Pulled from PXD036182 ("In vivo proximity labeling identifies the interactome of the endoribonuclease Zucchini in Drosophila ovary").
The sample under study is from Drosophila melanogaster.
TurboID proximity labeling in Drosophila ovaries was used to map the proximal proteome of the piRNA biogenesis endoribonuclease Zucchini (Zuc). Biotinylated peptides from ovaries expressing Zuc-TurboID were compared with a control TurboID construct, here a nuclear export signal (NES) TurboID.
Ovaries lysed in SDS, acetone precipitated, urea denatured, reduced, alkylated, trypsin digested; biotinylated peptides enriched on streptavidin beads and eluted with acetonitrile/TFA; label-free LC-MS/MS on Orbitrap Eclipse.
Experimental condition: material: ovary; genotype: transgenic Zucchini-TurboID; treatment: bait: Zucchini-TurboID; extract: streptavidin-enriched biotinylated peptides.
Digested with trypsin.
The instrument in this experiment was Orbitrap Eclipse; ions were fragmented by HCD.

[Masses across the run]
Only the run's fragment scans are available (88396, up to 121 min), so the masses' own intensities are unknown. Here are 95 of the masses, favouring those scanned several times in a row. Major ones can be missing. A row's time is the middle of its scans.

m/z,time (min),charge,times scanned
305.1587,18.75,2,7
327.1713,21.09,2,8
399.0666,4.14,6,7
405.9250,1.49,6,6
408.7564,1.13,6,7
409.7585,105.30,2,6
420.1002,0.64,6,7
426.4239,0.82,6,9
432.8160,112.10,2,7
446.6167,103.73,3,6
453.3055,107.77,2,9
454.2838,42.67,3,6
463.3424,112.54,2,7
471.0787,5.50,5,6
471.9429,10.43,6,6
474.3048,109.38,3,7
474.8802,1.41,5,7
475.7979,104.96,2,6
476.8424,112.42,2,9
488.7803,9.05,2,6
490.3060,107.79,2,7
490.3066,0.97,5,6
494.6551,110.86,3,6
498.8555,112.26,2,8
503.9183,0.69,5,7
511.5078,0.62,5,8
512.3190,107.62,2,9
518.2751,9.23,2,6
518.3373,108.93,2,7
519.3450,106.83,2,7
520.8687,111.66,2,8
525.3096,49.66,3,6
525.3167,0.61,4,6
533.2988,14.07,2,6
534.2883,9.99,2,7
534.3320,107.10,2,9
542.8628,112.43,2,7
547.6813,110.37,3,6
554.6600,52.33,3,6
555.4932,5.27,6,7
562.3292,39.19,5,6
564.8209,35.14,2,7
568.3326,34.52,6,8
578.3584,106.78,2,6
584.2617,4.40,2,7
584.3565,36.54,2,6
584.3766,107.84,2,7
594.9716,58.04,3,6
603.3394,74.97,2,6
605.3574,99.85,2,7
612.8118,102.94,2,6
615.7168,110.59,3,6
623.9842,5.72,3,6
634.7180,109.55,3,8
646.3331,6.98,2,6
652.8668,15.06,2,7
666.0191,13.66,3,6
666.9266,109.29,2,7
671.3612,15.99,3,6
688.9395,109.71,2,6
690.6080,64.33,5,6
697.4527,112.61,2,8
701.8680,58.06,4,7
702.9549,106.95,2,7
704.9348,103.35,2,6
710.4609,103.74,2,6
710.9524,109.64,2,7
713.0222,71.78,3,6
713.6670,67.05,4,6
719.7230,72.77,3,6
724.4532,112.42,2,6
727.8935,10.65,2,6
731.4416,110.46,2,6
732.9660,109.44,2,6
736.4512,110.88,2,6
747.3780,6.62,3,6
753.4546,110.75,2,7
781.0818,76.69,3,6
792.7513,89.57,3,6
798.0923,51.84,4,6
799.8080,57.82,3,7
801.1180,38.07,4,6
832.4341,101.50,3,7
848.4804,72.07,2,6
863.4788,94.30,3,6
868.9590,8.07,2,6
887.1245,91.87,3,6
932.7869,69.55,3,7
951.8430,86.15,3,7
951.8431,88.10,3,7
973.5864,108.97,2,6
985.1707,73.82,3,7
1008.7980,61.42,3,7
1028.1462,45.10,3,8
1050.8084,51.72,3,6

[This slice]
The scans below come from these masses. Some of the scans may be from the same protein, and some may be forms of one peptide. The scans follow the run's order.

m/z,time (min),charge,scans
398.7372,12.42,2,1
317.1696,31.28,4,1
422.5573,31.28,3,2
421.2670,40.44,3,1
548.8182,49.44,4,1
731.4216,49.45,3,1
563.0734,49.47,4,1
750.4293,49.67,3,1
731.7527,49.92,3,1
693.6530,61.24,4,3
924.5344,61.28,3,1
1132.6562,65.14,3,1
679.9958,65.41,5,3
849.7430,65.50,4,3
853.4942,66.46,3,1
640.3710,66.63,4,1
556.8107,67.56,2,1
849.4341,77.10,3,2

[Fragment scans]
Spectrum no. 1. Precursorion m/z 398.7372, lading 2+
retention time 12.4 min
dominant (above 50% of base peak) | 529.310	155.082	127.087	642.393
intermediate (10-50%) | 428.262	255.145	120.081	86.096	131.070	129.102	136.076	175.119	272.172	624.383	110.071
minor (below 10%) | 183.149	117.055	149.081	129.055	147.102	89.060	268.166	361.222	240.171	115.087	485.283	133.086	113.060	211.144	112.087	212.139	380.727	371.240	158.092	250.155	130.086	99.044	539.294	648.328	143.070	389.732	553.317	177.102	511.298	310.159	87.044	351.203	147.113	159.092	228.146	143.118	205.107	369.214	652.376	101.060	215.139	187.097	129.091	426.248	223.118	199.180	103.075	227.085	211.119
Top candidate: GPLTGVPR
Estimated confidence: high
From: Large ribosomal subunit protein eL14 (RpL14, P55841)
Fragment annotation:
- y5, 529.31
- b2, 155.08
- a2, 127.09
- y6, 642.39
- y4, 428.26
- y2-NH3, 255.15
- immonium L/I, 86.10
- y1, 175.12
- y2, 272.17
- y6-H2O, 624.38
- internal-PL-CO, 183.15
- b3, 268.17
- y7-H2O++, 361.22
- a3, 240.17
- internal-PL, 211.14
- immonium R-NH3, 112.09
- y3, 371.24
- y1-NH3, 158.09
- b3-H2O, 250.16
- prec-H2O++, 389.73
- y5-H2O, 511.30
- b4-H2O, 351.20
- b4, 369.21
- internal-LT, 215.14

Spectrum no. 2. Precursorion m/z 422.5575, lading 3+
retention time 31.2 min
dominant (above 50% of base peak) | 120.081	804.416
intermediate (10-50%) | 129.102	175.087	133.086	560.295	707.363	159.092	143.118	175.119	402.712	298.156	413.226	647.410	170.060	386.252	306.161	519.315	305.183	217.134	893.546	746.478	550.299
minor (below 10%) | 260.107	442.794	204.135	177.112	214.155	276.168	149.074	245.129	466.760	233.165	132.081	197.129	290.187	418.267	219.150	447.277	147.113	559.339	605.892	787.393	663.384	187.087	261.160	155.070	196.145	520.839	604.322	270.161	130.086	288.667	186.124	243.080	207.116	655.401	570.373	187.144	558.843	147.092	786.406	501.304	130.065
Top candidate: FWKPFFHTR
Estimated confidence: high
From: SAM50-like protein CG7639 (CG7639, Q9V784)
Fragment annotation:
- immonium F, 120.08
- y6, 804.42
- y4, 560.30
- y5, 707.36
- immonium W, 159.09
- y1, 175.12
- y6++, 402.71
- y3, 413.23
- a2, 306.16
- internal-PF-CO, 217.13
- y2, 276.17
- internal-PF, 245.13
- y7++, 466.76
- y6-NH3, 787.39
- y3++, 207.12
- y6-H2O, 786.41

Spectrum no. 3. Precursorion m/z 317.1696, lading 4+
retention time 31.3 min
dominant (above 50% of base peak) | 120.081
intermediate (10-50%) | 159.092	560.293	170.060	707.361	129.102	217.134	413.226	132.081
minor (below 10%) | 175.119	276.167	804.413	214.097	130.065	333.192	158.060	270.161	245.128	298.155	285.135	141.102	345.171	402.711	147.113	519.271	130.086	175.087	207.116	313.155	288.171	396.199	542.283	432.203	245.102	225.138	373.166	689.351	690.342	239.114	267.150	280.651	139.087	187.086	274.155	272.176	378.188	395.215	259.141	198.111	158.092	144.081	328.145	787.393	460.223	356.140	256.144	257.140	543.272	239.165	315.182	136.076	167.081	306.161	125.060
The same neutral mass as scan 2, at another charge and at about the same time. The peaks in common include scan 2's y1, y2, y3, y3++, y4, y5, y6 and y6++.
Top candidate: FWKPFFHTR
Estimated confidence: high
From: SAM50-like protein CG7639 (CG7639, Q9V784)
Fragment annotation:
- immonium F, 120.08
- immonium W, 159.09
- y4, 560.29
- y5, 707.36
- internal-PF-CO, 217.13
- y3, 413.23
- y1, 175.12
- y2, 276.17
- y6, 804.41
- internal-PF, 245.13
- internal-FH, 285.14
- y6++, 402.71
- y3++, 207.12
- y3-NH3, 396.20
- y4-H2O, 542.28
- internal-FFH, 432.20
- b5-NH3, 689.35
- internal-HT, 239.11
- y4++, 280.65
- y3-H2O, 395.22
- y2-NH3, 259.14
- y3-H2O++, 198.11
- y1-NH3, 158.09
- y6-NH3, 787.39
- internal-FH-CO, 257.14
- y4-NH3, 543.27
- internal-WK, 315.18
- a2, 306.16

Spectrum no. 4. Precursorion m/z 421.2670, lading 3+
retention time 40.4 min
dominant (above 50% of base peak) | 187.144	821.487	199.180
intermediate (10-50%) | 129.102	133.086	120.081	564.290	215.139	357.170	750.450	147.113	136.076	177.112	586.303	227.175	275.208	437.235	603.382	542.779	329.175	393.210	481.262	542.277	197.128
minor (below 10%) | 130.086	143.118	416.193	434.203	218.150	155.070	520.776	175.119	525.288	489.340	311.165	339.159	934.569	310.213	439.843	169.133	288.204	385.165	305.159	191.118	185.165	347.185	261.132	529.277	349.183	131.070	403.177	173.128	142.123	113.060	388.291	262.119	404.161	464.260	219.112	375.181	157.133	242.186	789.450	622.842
Top candidate: LLTIAFNTLKK
Estimated confidence: high
From: Large ribosomal subunit protein eL14 (RpL14, P55841)
Fragment annotation:
- y7, 821.49
- a2, 199.18
- y1-H2O, 129.10
- immonium F, 120.08
- y6, 750.45
- y1, 147.11
- b2, 227.18
- y2, 275.21
- y5, 603.38
- y1-NH3, 130.09
- internal-AFNT, 434.20
- y4, 489.34
- y8, 934.57
- b3-H2O, 310.21
- y3, 388.29

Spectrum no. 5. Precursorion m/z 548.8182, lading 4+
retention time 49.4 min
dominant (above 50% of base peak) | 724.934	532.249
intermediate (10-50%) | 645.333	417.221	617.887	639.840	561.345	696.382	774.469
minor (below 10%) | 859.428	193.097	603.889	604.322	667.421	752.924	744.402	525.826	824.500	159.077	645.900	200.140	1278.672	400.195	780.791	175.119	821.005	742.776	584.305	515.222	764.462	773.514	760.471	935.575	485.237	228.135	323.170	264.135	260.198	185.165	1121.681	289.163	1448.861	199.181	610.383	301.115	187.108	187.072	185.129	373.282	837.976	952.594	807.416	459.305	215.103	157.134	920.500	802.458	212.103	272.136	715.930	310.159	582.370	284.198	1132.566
Top candidate: ASAGPLKGRLVAIVDVIDQNR
Estimated confidence: high
From: Large ribosomal subunit protein eL14 (RpL14, P55841)
Fragment annotation:
- b15++, 724.93
- y4, 532.25
- y5, 645.33
- y3, 417.22
- b13++, 617.89
- b12++, 561.35
- b16++, 774.47
- y7, 859.43
- b14++, 667.42
- y6, 744.40
- b11++, 525.83
- b2, 159.08
- y3-NH3, 400.20
- y1, 175.12
- y4-NH3, 515.22
- y5++, 323.17
- b12, 1121.68
- y2, 289.16
- b15, 1448.86
- internal-VD-CO, 187.11
- internal-AI, 185.13
- internal-VD, 215.10
- internal-AI-CO, 157.13
- b3-H2O, 212.10
- y2-NH3, 272.14
- b15-H2O++, 715.93
- internal-LVA, 284.20

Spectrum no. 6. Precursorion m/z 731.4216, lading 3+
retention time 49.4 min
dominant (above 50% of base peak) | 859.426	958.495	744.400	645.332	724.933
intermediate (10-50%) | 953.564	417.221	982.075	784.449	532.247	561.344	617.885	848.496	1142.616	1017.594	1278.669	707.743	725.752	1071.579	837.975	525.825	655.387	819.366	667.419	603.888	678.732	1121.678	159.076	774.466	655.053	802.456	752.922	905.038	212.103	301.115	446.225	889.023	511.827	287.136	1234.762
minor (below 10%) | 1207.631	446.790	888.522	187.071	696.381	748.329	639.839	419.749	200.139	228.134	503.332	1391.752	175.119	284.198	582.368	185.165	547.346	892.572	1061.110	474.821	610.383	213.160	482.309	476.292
The same neutral mass as scan 5, in a different charge state and at about the same time. Shared peaks include scan 5's b15++, b16++, y1, y3, y4, y5, y6 and y7.
Top candidate: ASAGPLKGRLVAIVDVIDQNR
Estimated confidence: high
From: Large ribosomal subunit protein eL14 (RpL14, P55841)
Fragment annotation:
- y7, 859.43
- y8, 958.50
- y6, 744.40
- y5, 645.33
- b15++, 724.93
- y17++, 953.56
- y3, 417.22
- y18++, 982.08
- y14++, 784.45
- y4, 532.25
- b12++, 561.34
- b13++, 617.89
- y15++, 848.50
- y10, 1142.62
- y19++, 1017.59
- y20+++, 707.74
- prec-NH3+++, 725.75
- y9, 1071.58
- b11++, 525.83
- y18+++ 13C, 655.39
- b14++, 667.42
- y19+++, 678.73
- b12, 1121.68
- b2, 159.08
- b16++, 774.47
- y18+++, 655.05
- y16++, 905.04
- b3-H2O, 212.10
- b18++ 13C, 889.02
- b4, 287.14
- b13, 1234.76
- b18++, 888.52
- b9++, 419.75
- y1, 175.12
- internal-LVA, 284.20
- internal-LV-CO, 185.17
- y20++, 1061.11
- internal-LV, 213.16
- b10++, 476.29

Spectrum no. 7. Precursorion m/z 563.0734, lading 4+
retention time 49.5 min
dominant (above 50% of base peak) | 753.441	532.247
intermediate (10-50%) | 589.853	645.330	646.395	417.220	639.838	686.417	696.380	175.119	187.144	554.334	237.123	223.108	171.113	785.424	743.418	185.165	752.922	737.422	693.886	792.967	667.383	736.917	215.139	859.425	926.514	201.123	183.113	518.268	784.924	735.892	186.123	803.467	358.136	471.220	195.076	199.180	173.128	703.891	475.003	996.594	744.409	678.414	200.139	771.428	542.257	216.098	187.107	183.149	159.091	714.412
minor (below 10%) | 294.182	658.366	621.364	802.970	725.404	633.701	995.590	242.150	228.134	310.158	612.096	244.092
Relative to scan 5, the neutral mass is about 57.02 Da heavier. The peaks in common include scan 5's y1, y3, y4, y5 and y7. Shifted by that mass, divided by the ion's charge: that scan's b2 to 216.10, b11++ to 554.33, b12++ to 589.85, b13++ to 646.40, b15++ to 753.44.
Top candidate: (+57.02)-ASAGPLKGRLVAIVDVIDQNR
Estimated confidence: medium
From: Large ribosomal subunit protein eL14 (RpL14, P55841), if the peptide is right
Fragment annotation:
- b15++, 753.44
- y4, 532.25
- b12++, 589.85
- y5, 645.33
- b13++, 646.40
- y3, 417.22
- y1, 175.12
- b11++, 554.33
- y7, 859.43
- b16++ 13C, 803.47
- internal-DQN, 358.14
- internal-IDQN, 471.22
- b2, 216.10
- b16++, 802.97

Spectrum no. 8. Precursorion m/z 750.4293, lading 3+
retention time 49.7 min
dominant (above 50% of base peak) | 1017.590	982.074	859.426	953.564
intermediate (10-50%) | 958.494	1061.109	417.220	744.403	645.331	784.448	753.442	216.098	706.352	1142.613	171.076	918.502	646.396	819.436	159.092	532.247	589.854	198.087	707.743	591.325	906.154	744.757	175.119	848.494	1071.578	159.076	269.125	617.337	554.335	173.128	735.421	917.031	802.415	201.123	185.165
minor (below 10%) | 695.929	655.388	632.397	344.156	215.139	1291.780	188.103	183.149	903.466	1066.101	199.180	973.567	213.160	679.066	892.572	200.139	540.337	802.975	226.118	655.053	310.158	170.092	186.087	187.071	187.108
Relative to scan 5, the neutral mass is about 57.02 Da heavier. Shared peaks include scan 5's y1, y3, y4, y5, y6 and y7. Moved by the same mass, divided by the ion's charge: that scan's b2 to 216.10, b11++ to 554.34, b12++ to 589.85, b13++ to 646.40, b14++ to 695.93.
Top candidate: (+57.02)-ASAGPLKGRLVAIVDVIDQNR
Estimated confidence: medium
From: Large ribosomal subunit protein eL14 (RpL14, P55841), if the peptide is right
Fragment annotation:
- y19++, 1017.59
- y18++, 982.07
- y7, 859.43
- y17++, 953.56
- y8, 958.49
- y20++, 1061.11
- y3, 417.22
- y6, 744.40
- y5, 645.33
- y14++, 784.45
- b15++, 753.44
- b2, 216.10
- y10, 1142.61
- b13++, 646.40
- y4, 532.25
- b12++, 589.85
- b2-H2O, 198.09
- y20+++, 707.74
- prec-NH3+++, 744.76
- y1, 175.12
- y15++, 848.49
- y9, 1071.58
- internal-SA, 159.08
- b3-H2O, 269.13
- b11++, 554.34
- b18++, 917.03
- internal-LV-CO, 185.17
- b14++, 695.93
- y18+++ 13C, 655.39
- b4, 344.16
- b13, 1291.78
- a2, 188.10
- y18-NH3++, 973.57
- internal-LV, 213.16
- b16++, 802.98
- internal-AGP, 226.12
- y18+++, 655.05

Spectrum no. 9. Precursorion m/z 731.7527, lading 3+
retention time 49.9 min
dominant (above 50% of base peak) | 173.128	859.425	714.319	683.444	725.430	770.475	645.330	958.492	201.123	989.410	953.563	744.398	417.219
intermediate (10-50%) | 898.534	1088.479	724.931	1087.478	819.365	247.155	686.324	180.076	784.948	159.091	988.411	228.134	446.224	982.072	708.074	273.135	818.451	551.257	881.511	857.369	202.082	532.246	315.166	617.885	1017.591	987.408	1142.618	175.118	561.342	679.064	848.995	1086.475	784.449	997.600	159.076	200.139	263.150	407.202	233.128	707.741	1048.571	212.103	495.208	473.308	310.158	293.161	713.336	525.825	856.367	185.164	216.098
Top candidate: ASAGPLKGRLVAIVDVIDQNR with an M+1 precursor
Estimated confidence: fairly high
From: Large ribosomal subunit protein eL14 (RpL14, P55841)
Fragment annotation:
- y7, 859.43
- b15++ 13C, 725.43
- y5, 645.33
- y8, 958.49
- y17++, 953.56
- y6, 744.40
- y3, 417.22
- b15++, 724.93
- y14++ 13C, 784.95
- y18++, 982.07
- y20+++ 13C, 708.07
- y4, 532.25
- b13++, 617.89
- y19++, 1017.59
- y10, 1142.62
- y1, 175.12
- b12++, 561.34
- y14++, 784.45
- b2, 159.08
- y20+++, 707.74
- b3-H2O, 212.10
- b11++, 525.83
- internal-SAG, 216.10

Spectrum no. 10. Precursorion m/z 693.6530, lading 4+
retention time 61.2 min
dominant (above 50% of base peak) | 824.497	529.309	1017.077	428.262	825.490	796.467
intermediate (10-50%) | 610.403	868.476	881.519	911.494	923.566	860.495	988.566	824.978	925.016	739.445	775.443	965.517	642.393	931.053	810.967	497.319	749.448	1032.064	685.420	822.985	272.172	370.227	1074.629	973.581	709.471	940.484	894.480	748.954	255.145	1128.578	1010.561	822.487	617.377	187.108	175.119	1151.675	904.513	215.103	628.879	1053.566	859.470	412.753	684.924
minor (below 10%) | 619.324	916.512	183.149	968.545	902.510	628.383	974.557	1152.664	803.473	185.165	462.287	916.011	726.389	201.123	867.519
Compared with scan 1, the neutral mass is about 1975.12 Da heavier. Recurring here: that scan's y1, y2, y4, y5 and y6.
Top candidate: GRLVAIVDVIDQNRVLVDGPLTGVPR
Estimated confidence: high
From: Large ribosomal subunit protein eL14 (RpL14, P55841)
Fragment annotation:
- b8, 824.50
- y5, 529.31
- b19++, 1017.08
- y4, 428.26
- y8, 796.47
- b6, 610.40
- y16++, 868.48
- b16++, 881.52
- y9, 911.49
- b9, 923.57
- b18++, 988.57
- b15++, 824.98
- y17++, 925.02
- y7, 739.45
- b14++, 775.44
- y6, 642.39
- b17++, 931.05
- y15++, 810.97
- b5, 497.32
- y19++, 1032.06
- y2, 272.17
- y7++, 370.23
- b7, 709.47
- y2-NH3, 255.15
- y10, 1010.56
- internal-VD-CO, 187.11
- y1, 175.12
- b11, 1151.68
- internal-VD, 215.10
- y16-H2O++, 859.47
- b8++, 412.75
- y17-NH3++, 916.51
- y18++, 974.56
- b9++, 462.29
- y17-H2O++, 916.01
Likely interfering peptide: ISITLGSVPFVVR/2 at m/z 694.42, with b2 201.12, y5 617.38, y7 803.47, y8 860.50, y9 973.58, y10 1074.63

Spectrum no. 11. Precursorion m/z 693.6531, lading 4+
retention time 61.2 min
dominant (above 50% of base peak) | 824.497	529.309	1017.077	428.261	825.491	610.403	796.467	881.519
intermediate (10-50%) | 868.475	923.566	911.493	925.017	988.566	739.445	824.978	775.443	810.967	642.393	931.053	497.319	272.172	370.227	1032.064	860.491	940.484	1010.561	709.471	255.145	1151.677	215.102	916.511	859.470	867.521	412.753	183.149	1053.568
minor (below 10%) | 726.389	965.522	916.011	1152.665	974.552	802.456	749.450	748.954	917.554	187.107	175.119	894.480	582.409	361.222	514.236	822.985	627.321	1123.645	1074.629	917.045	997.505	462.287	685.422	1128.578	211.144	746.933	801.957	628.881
The same precursor as scan 10 and at about the same time. The peaks in common include scan 10's y8, y9, y10, y15++, y16++, y17++, y18++ and y19++.
Top candidate: GRLVAIVDVIDQNRVLVDGPLTGVPR
Estimated confidence: high
From: Large ribosomal subunit protein eL14 (RpL14, P55841)
Fragment annotation:
- b8, 824.50
- y5, 529.31
- b19++, 1017.08
- y4, 428.26
- b6, 610.40
- y8, 796.47
- b16++, 881.52
- y16++, 868.48
- b9, 923.57
- y9, 911.49
- y17++, 925.02
- b18++, 988.57
- y7, 739.45
- b15++, 824.98
- b14++, 775.44
- y15++, 810.97
- y6, 642.39
- b17++, 931.05
- b5, 497.32
- y2, 272.17
- y7++, 370.23
- y19++, 1032.06
- y10, 1010.56
- b7, 709.47
- y2-NH3, 255.15
- b11, 1151.68
- internal-VD, 215.10
- y17-NH3++, 916.51
- y16-H2O++, 859.47
- b8++, 412.75
- internal-PL-CO, 183.15
- y17-H2O++, 916.01
- y18++, 974.55
- y15-NH3++, 802.46
- internal-VD-CO, 187.11
- y1, 175.12
- a6, 582.41
- y7-H2O++, 361.22
- internal-DQNR, 514.24
- y11, 1123.65
- b9++, 462.29
- internal-PL, 211.14
- y14++, 746.93
- y15-H2O++, 801.96

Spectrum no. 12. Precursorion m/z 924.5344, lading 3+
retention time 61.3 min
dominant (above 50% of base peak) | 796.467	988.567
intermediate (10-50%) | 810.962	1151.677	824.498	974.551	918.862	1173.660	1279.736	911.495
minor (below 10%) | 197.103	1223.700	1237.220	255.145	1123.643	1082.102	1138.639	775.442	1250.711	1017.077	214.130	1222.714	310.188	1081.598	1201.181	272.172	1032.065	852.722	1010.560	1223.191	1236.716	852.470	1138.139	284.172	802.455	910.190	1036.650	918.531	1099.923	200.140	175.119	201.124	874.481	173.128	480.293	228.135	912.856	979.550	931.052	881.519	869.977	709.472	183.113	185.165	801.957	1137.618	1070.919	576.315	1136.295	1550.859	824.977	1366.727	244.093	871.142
The same neutral mass as scan 10, in a different charge state and at about the same time. The peaks in common include that scan's y1, y2, y8, y9, y10, y15++, y18++ and y19++.
Top candidate: GRLVAIVDVIDQNRVLVDGPLTGVPR
Estimated confidence: high
From: Large ribosomal subunit protein eL14 (RpL14, P55841)
Fragment annotation:
- y8, 796.47
- b18++, 988.57
- y15++, 810.96
- b11, 1151.68
- b8, 824.50
- y18++, 974.55
- prec-NH3+++, 918.86
- y22++, 1173.66
- b12, 1279.74
- y9, 911.50
- b2-NH3, 197.10
- y23++ 13C, 1223.70
- y2-NH3, 255.15
- y11, 1123.64
- y20++ 13C, 1082.10
- y21++ 13C, 1138.64
- b14++, 775.44
- b24++, 1250.71
- b19++, 1017.08
- b2, 214.13
- y12, 1222.71
- b3-NH3, 310.19
- y20++, 1081.60
- b23++, 1201.18
- y2, 272.17
- y19++, 1032.07
- y10, 1010.56
- y23++, 1223.19
- y21++, 1138.14
- y15-NH3++, 802.46
- b10, 1036.65
- prec-H2O+++, 918.53
- y1, 175.12
- b5-NH3, 480.29
- b17++, 931.05
- b16++, 881.52
- b7, 709.47
- y15-H2O++, 801.96
- b15++, 824.98
- internal-DQ, 244.09

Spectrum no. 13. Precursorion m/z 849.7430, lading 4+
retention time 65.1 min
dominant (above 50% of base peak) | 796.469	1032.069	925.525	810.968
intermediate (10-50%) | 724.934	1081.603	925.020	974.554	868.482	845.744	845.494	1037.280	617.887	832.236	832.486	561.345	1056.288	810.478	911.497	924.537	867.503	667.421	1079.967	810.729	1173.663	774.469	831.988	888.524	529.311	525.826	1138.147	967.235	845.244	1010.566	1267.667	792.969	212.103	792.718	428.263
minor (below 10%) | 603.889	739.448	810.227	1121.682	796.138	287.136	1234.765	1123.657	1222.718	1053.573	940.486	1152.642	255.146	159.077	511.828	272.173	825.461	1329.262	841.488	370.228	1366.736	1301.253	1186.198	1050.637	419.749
Compared with scan 11, the neutral mass is about 624.36 Da heavier. Recurring here: that scan's y9, y10, y11, y15++, y16++, y17++, y18++ and y19++. Moved by the same mass, divided by the ion's charge: that scan's b5 to 1121.68 (b12 here), b6 to 1234.77 (b13 here), b8++ to 724.93 (b15++ here), b9++ to 774.47 (b16++ here), b19++ to 1329.26 (b26++ here).
Top candidate: ASAGPLKGRLVAIVDVIDQNRVLVDGPLTGVPR
Estimated confidence: high
From: Large ribosomal subunit protein eL14 (RpL14, P55841)
Fragment annotation:
- y8, 796.47
- y19++, 1032.07
- y17++ 13C, 925.53
- y15++, 810.97
- b15++, 724.93
- y20++, 1081.60
- y17++, 925.02
- y18++, 974.55
- y16++, 868.48
- prec-NH3++++ 13C, 845.74
- prec-NH3++++, 845.49
- y29+++, 1037.28
- b13++, 617.89
- y32++++ 13C, 832.24
- y32++++ 13C2, 832.49
- b12++, 561.35
- y30+++, 1056.29
- y31++++ 13C, 810.48
- y9, 911.50
- y26+++, 924.54
- b25+++, 867.50
- b14++, 667.42
- y31+++, 1079.97
- y31++++ 13C2, 810.73
- y22++, 1173.66
- b16++, 774.47
- y32++++, 831.99
- b18++, 888.52
- y5, 529.31
- b11++, 525.83
- y21++, 1138.15
- y27+++, 967.24
- prec-H2O++++, 845.24
- y10, 1010.57
- b3-H2O, 212.10
- y4, 428.26
- y7, 739.45
- y31++++, 810.23
- b12, 1121.68
- b23+++, 796.14
- b4, 287.14
- b13, 1234.77
- y11, 1123.66
- y12, 1222.72
- y2-NH3, 255.15
- b2, 159.08
- y2, 272.17
- b26++, 1329.26
- y7++, 370.23
- b11, 1050.64
- b9++, 419.75

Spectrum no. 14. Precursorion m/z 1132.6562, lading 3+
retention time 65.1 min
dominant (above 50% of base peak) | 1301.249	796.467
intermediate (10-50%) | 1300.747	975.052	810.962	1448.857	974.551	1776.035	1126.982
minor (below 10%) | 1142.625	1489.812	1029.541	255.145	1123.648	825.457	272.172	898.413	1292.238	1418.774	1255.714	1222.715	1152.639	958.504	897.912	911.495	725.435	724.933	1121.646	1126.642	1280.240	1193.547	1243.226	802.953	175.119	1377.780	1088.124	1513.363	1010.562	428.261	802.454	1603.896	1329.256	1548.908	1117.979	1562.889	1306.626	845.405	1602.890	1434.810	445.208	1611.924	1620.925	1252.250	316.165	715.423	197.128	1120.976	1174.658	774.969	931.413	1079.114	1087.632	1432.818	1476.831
Same neutral mass as scan 13, in a different charge state and at about the same time. Shared peaks include that scan's y4, y8, y9, y10, y11, y12, y15++ and y18++.
Top candidate: ASAGPLKGRLVAIVDVIDQNRVLVDGPLTGVPR
Estimated confidence: fairly high
From: Large ribosomal subunit protein eL14 (RpL14, P55841)
Fragment annotation:
- b25++ 13C, 1301.25
- y8, 796.47
- b25++, 1300.75
- y18++ 13C, 975.05
- y15++, 810.96
- b15, 1448.86
- y18++, 974.55
- b18, 1776.04
- prec-NH3+++, 1126.98
- y2-NH3, 255.15
- y11, 1123.65
- y2, 272.17
- b25-NH3++, 1292.24
- y12, 1222.72
- y9, 911.50
- b15++ 13C, 725.44
- b15++, 724.93
- prec-H2O+++, 1126.64
- b24++, 1243.23
- y15-NH3++ 13C, 802.95
- y1, 175.12
- b27++, 1377.78
- b21++ 13C, 1088.12
- b30++, 1513.36
- y10, 1010.56
- y4, 428.26
- y15-NH3++, 802.45
- y15-NH3, 1603.90
- b26++, 1329.26
- b31++, 1562.89
- y15, 1620.93
- internal-VP, 197.13
- b21-NH3++, 1079.11
- b21++, 1087.63

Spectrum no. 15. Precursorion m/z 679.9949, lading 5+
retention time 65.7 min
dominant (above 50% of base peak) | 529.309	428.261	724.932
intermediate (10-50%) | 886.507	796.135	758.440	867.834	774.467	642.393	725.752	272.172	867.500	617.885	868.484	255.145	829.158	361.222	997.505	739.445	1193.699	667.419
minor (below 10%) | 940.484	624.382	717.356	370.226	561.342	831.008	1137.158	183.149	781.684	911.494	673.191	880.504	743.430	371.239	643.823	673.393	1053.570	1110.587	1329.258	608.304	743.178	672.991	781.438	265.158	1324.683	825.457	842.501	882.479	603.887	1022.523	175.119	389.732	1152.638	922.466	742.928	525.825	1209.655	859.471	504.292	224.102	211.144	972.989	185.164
The same neutral mass as scan 13, in a different charge state. Recurring here: that scan's b25+++, b26++, y2, y4, y5, y7, y7++ and y9.
Top candidate: ASAGPLKGRLVAIVDVIDQNRVLVDGPLTGVPR
Estimated confidence: high
From: Large ribosomal subunit protein eL14 (RpL14, P55841)
Fragment annotation:
- y5, 529.31
- y4, 428.26
- b15++, 724.93
- b26+++, 886.51
- b23+++, 796.14
- b22+++, 758.44
- b25+++ 13C, 867.83
- b16++, 774.47
- y6, 642.39
- y2, 272.17
- b25+++, 867.50
- b13++, 617.89
- y2-NH3, 255.15
- b24+++, 829.16
- y7-H2O++, 361.22
- y7, 739.45
- b23++, 1193.70
- b14++, 667.42
- y6-H2O, 624.38
- y7++, 370.23
- b12++, 561.34
- b17++, 831.01
- b22++, 1137.16
- internal-PL-CO, 183.15
- y9, 911.49
- y3, 371.24
- b26++, 1329.26
- y5++, 265.16
- y1, 175.12
- y8-H2O++, 389.73
- b11++, 525.83
- y16-H2O++, 859.47
- internal-PL, 211.14

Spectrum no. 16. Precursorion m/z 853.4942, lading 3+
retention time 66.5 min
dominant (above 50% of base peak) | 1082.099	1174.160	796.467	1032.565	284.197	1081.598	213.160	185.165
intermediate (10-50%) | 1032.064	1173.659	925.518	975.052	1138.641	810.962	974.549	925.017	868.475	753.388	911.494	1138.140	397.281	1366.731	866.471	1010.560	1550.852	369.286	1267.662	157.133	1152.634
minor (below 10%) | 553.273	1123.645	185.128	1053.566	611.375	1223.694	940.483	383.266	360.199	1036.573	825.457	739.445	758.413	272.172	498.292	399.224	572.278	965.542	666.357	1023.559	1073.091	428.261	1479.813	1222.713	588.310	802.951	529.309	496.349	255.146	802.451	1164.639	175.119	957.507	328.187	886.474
Compared with scan 12, this peptide measures about 213.12 Da lighter. The peaks in common include that scan's y11, y12, y15++, y18++, y19++, y20++, y21++ and y22++. Moved by the same mass: that scan's b7 to 496.35 (b5 here), b8 to 611.38 (b6 here).
Top candidate: LVAIVDVIDQNRVLVDGPLTGVPR
Estimated confidence: high
From: Large ribosomal subunit protein eL14 (RpL14, P55841)
Fragment annotation:
- y20++ 13C, 1082.10
- y22++ 13C, 1174.16
- y8, 796.47
- y19++ 13C, 1032.57
- b3, 284.20
- y20++, 1081.60
- b2, 213.16
- a2, 185.17
- y19++, 1032.06
- y22++, 1173.66
- y17++ 13C, 925.52
- y18++ 13C, 975.05
- y21++ 13C, 1138.64
- y15++, 810.96
- y18++, 974.55
- y17++, 925.02
- y16++, 868.48
- y9, 911.49
- y21++, 1138.14
- b4, 397.28
- y10, 1010.56
- a4, 369.29
- internal-AI-CO, 157.13
- y11, 1123.65
- internal-AI, 185.13
- b6, 611.38
- internal-VAIV, 383.27
- y7, 739.45
- y2, 272.17
- internal-AIVD, 399.22
- y18-H2O++, 965.54
- y19-NH3++, 1023.56
- y20-NH3++, 1073.09
- y4, 428.26
- y12, 1222.71
- y15-NH3++ 13C, 802.95
- y5, 529.31
- b5, 496.35
- y2-NH3, 255.15
- y15-NH3++, 802.45
- y1, 175.12
- internal-IVD, 328.19

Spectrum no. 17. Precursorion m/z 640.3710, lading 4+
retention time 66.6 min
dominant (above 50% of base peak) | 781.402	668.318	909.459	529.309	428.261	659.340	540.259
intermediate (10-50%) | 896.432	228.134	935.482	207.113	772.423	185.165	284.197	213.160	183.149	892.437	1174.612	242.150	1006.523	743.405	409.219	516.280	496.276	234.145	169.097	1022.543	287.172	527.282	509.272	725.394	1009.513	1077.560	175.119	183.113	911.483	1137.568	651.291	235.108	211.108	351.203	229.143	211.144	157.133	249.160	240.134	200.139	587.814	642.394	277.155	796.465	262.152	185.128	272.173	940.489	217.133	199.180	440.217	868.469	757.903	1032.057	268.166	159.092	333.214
The same neutral mass as scan 16, in a different charge state and at about the same time. The peaks in common include scan 16's y1, y2, y4, y5, y8, y9, y16++ and y19++.
Top candidate: LVAIVDVIDQNRVLVDGPLTGVPR
Estimated confidence: fairly high
From: Large ribosomal subunit protein eL14 (RpL14, P55841)
Fragment annotation:
- y5, 529.31
- y4, 428.26
- a2, 185.17
- b3, 284.20
- b2, 213.16
- y1, 175.12
- y9, 911.48
- y6, 642.39
- y8, 796.47
- y2, 272.17
- y16++, 868.47
- y19++, 1032.06
Likely interfering peptide: LNPIGTFPAAYLYYVSK/3 at m/z 639.68, with b2 228.13, y2 234.15, y3 333.21, y4 496.28, y5 659.34, b7 743.41, y6 772.42, y7 935.48, y8 1006.52, y9 1077.56, y10 1174.61

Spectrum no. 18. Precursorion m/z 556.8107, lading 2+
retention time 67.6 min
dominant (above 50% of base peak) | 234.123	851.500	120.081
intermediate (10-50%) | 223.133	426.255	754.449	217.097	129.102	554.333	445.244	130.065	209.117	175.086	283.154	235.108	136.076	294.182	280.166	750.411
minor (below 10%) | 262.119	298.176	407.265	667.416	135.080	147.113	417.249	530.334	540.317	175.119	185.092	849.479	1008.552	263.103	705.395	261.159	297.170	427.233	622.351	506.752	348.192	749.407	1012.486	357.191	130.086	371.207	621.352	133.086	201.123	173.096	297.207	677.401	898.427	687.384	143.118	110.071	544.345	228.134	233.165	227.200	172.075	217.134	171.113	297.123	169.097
Top candidate: NFPSIFLFK
Estimated confidence: high
From: Protein windbeutel (wbl, O44342)
Fragment annotation:
- a2, 234.12
- y7, 851.50
- immonium F, 120.08
- y7++, 426.26
- y6, 754.45
- y1-H2O, 129.10
- y4, 554.33
- internal-FPSI, 445.24
- y2, 294.18
- internal-PSI-H2O, 280.17
- b2, 262.12
- internal-PSI, 298.18
- y3, 407.27
- y5, 667.42
- y1, 147.11
- y7-H2O++, 417.25
- internal-PS, 185.09
- internal-PSIFLF, 705.40
- internal-IF, 261.16
- internal-SIF, 348.19
- y1-NH3, 130.09
- internal-SI, 201.12
- internal-IF-CO, 233.17

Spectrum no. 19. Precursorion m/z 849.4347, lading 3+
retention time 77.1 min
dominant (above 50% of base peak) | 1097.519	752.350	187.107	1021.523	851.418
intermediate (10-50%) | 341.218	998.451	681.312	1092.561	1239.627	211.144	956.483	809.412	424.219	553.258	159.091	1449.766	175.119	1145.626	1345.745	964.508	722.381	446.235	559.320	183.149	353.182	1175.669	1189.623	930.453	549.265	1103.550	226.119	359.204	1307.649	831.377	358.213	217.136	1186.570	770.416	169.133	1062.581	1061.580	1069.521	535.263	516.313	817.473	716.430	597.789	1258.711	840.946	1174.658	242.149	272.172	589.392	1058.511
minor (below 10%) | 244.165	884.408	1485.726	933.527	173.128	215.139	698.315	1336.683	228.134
Top candidate: TSSTAHGELNVPLFAGLVAQFC(+57.02)AR
Estimated confidence: high
From: SAM50-like protein CG7639 (CG7639, Q9V784)
Fragment annotation:
- b11, 1097.52
- y6, 752.35
- y9, 1021.52
- y7, 851.42
- internal-AGLV, 341.22
- b10, 998.45
- y5, 681.31
- y10, 1092.56
- y11, 1239.63
- internal-PL, 211.14
- y4, 553.26
- y13, 1449.77
- y1, 175.12
- y8, 964.51
- internal-PL-CO, 183.15
- b11++, 549.27
- b13, 1307.65
- internal-PLF, 358.21
- a11, 1069.52
- b12++, 597.79
- internal-AGL, 242.15
- b9, 884.41
- internal-LN, 228.13

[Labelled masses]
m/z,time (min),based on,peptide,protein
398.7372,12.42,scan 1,GPLTGVPR,RpL14
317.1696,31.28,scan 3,FWKPFFHTR,CG7639
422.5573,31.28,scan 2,FWKPFFHTR,CG7639
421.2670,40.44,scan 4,LLTIAFNTLKK,RpL14
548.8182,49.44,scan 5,ASAGPLKGRLVAIVDVIDQNR,RpL14
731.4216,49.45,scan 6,ASAGPLKGRLVAIVDVIDQNR,RpL14
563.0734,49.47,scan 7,(+57.02)-ASAGPLKGRLVAIVDVIDQNR (uncertain),"RpL14, if the peptide is right"
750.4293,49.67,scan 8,(+57.02)-ASAGPLKGRLVAIVDVIDQNR (uncertain),"RpL14, if the peptide is right"
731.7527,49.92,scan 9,ASAGPLKGRLVAIVDVIDQNR with an M+1 precursor,RpL14
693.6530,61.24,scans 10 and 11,GRLVAIVDVIDQNRVLVDGPLTGVPR,RpL14
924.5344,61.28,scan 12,GRLVAIVDVIDQNRVLVDGPLTGVPR,RpL14
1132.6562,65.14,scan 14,ASAGPLKGRLVAIVDVIDQNRVLVDGPLTGVPR,RpL14
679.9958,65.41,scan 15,ASAGPLKGRLVAIVDVIDQNRVLVDGPLTGVPR,RpL14
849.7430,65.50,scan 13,ASAGPLKGRLVAIVDVIDQNRVLVDGPLTGVPR,RpL14
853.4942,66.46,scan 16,LVAIVDVIDQNRVLVDGPLTGVPR,RpL14
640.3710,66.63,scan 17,LVAIVDVIDQNRVLVDGPLTGVPR,RpL14
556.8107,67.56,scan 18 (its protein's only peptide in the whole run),NFPSIFLFK,wbl (rests on one peptide)
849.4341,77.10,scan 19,TSSTAHGELNVPLFAGLVAQFC(+57.02)AR,CG7639

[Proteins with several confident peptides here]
- Scans 1, 4, 5, 6, 9, 10, 11, 12, 13, 14, 15, 16 and 17: 6 peptides of Large ribosomal subunit protein eL14 (RpL14, P55841). These scans cover residues 15-47 and 122-132 of its 166 residues. Scans 7 and 8 may belong here too.
- Scans 2, 3 and 19: 2 peptides of SAM50-like protein CG7639 (CG7639, Q9V784). These scans cover residues 155-163 and 281-304 of its 443 residues.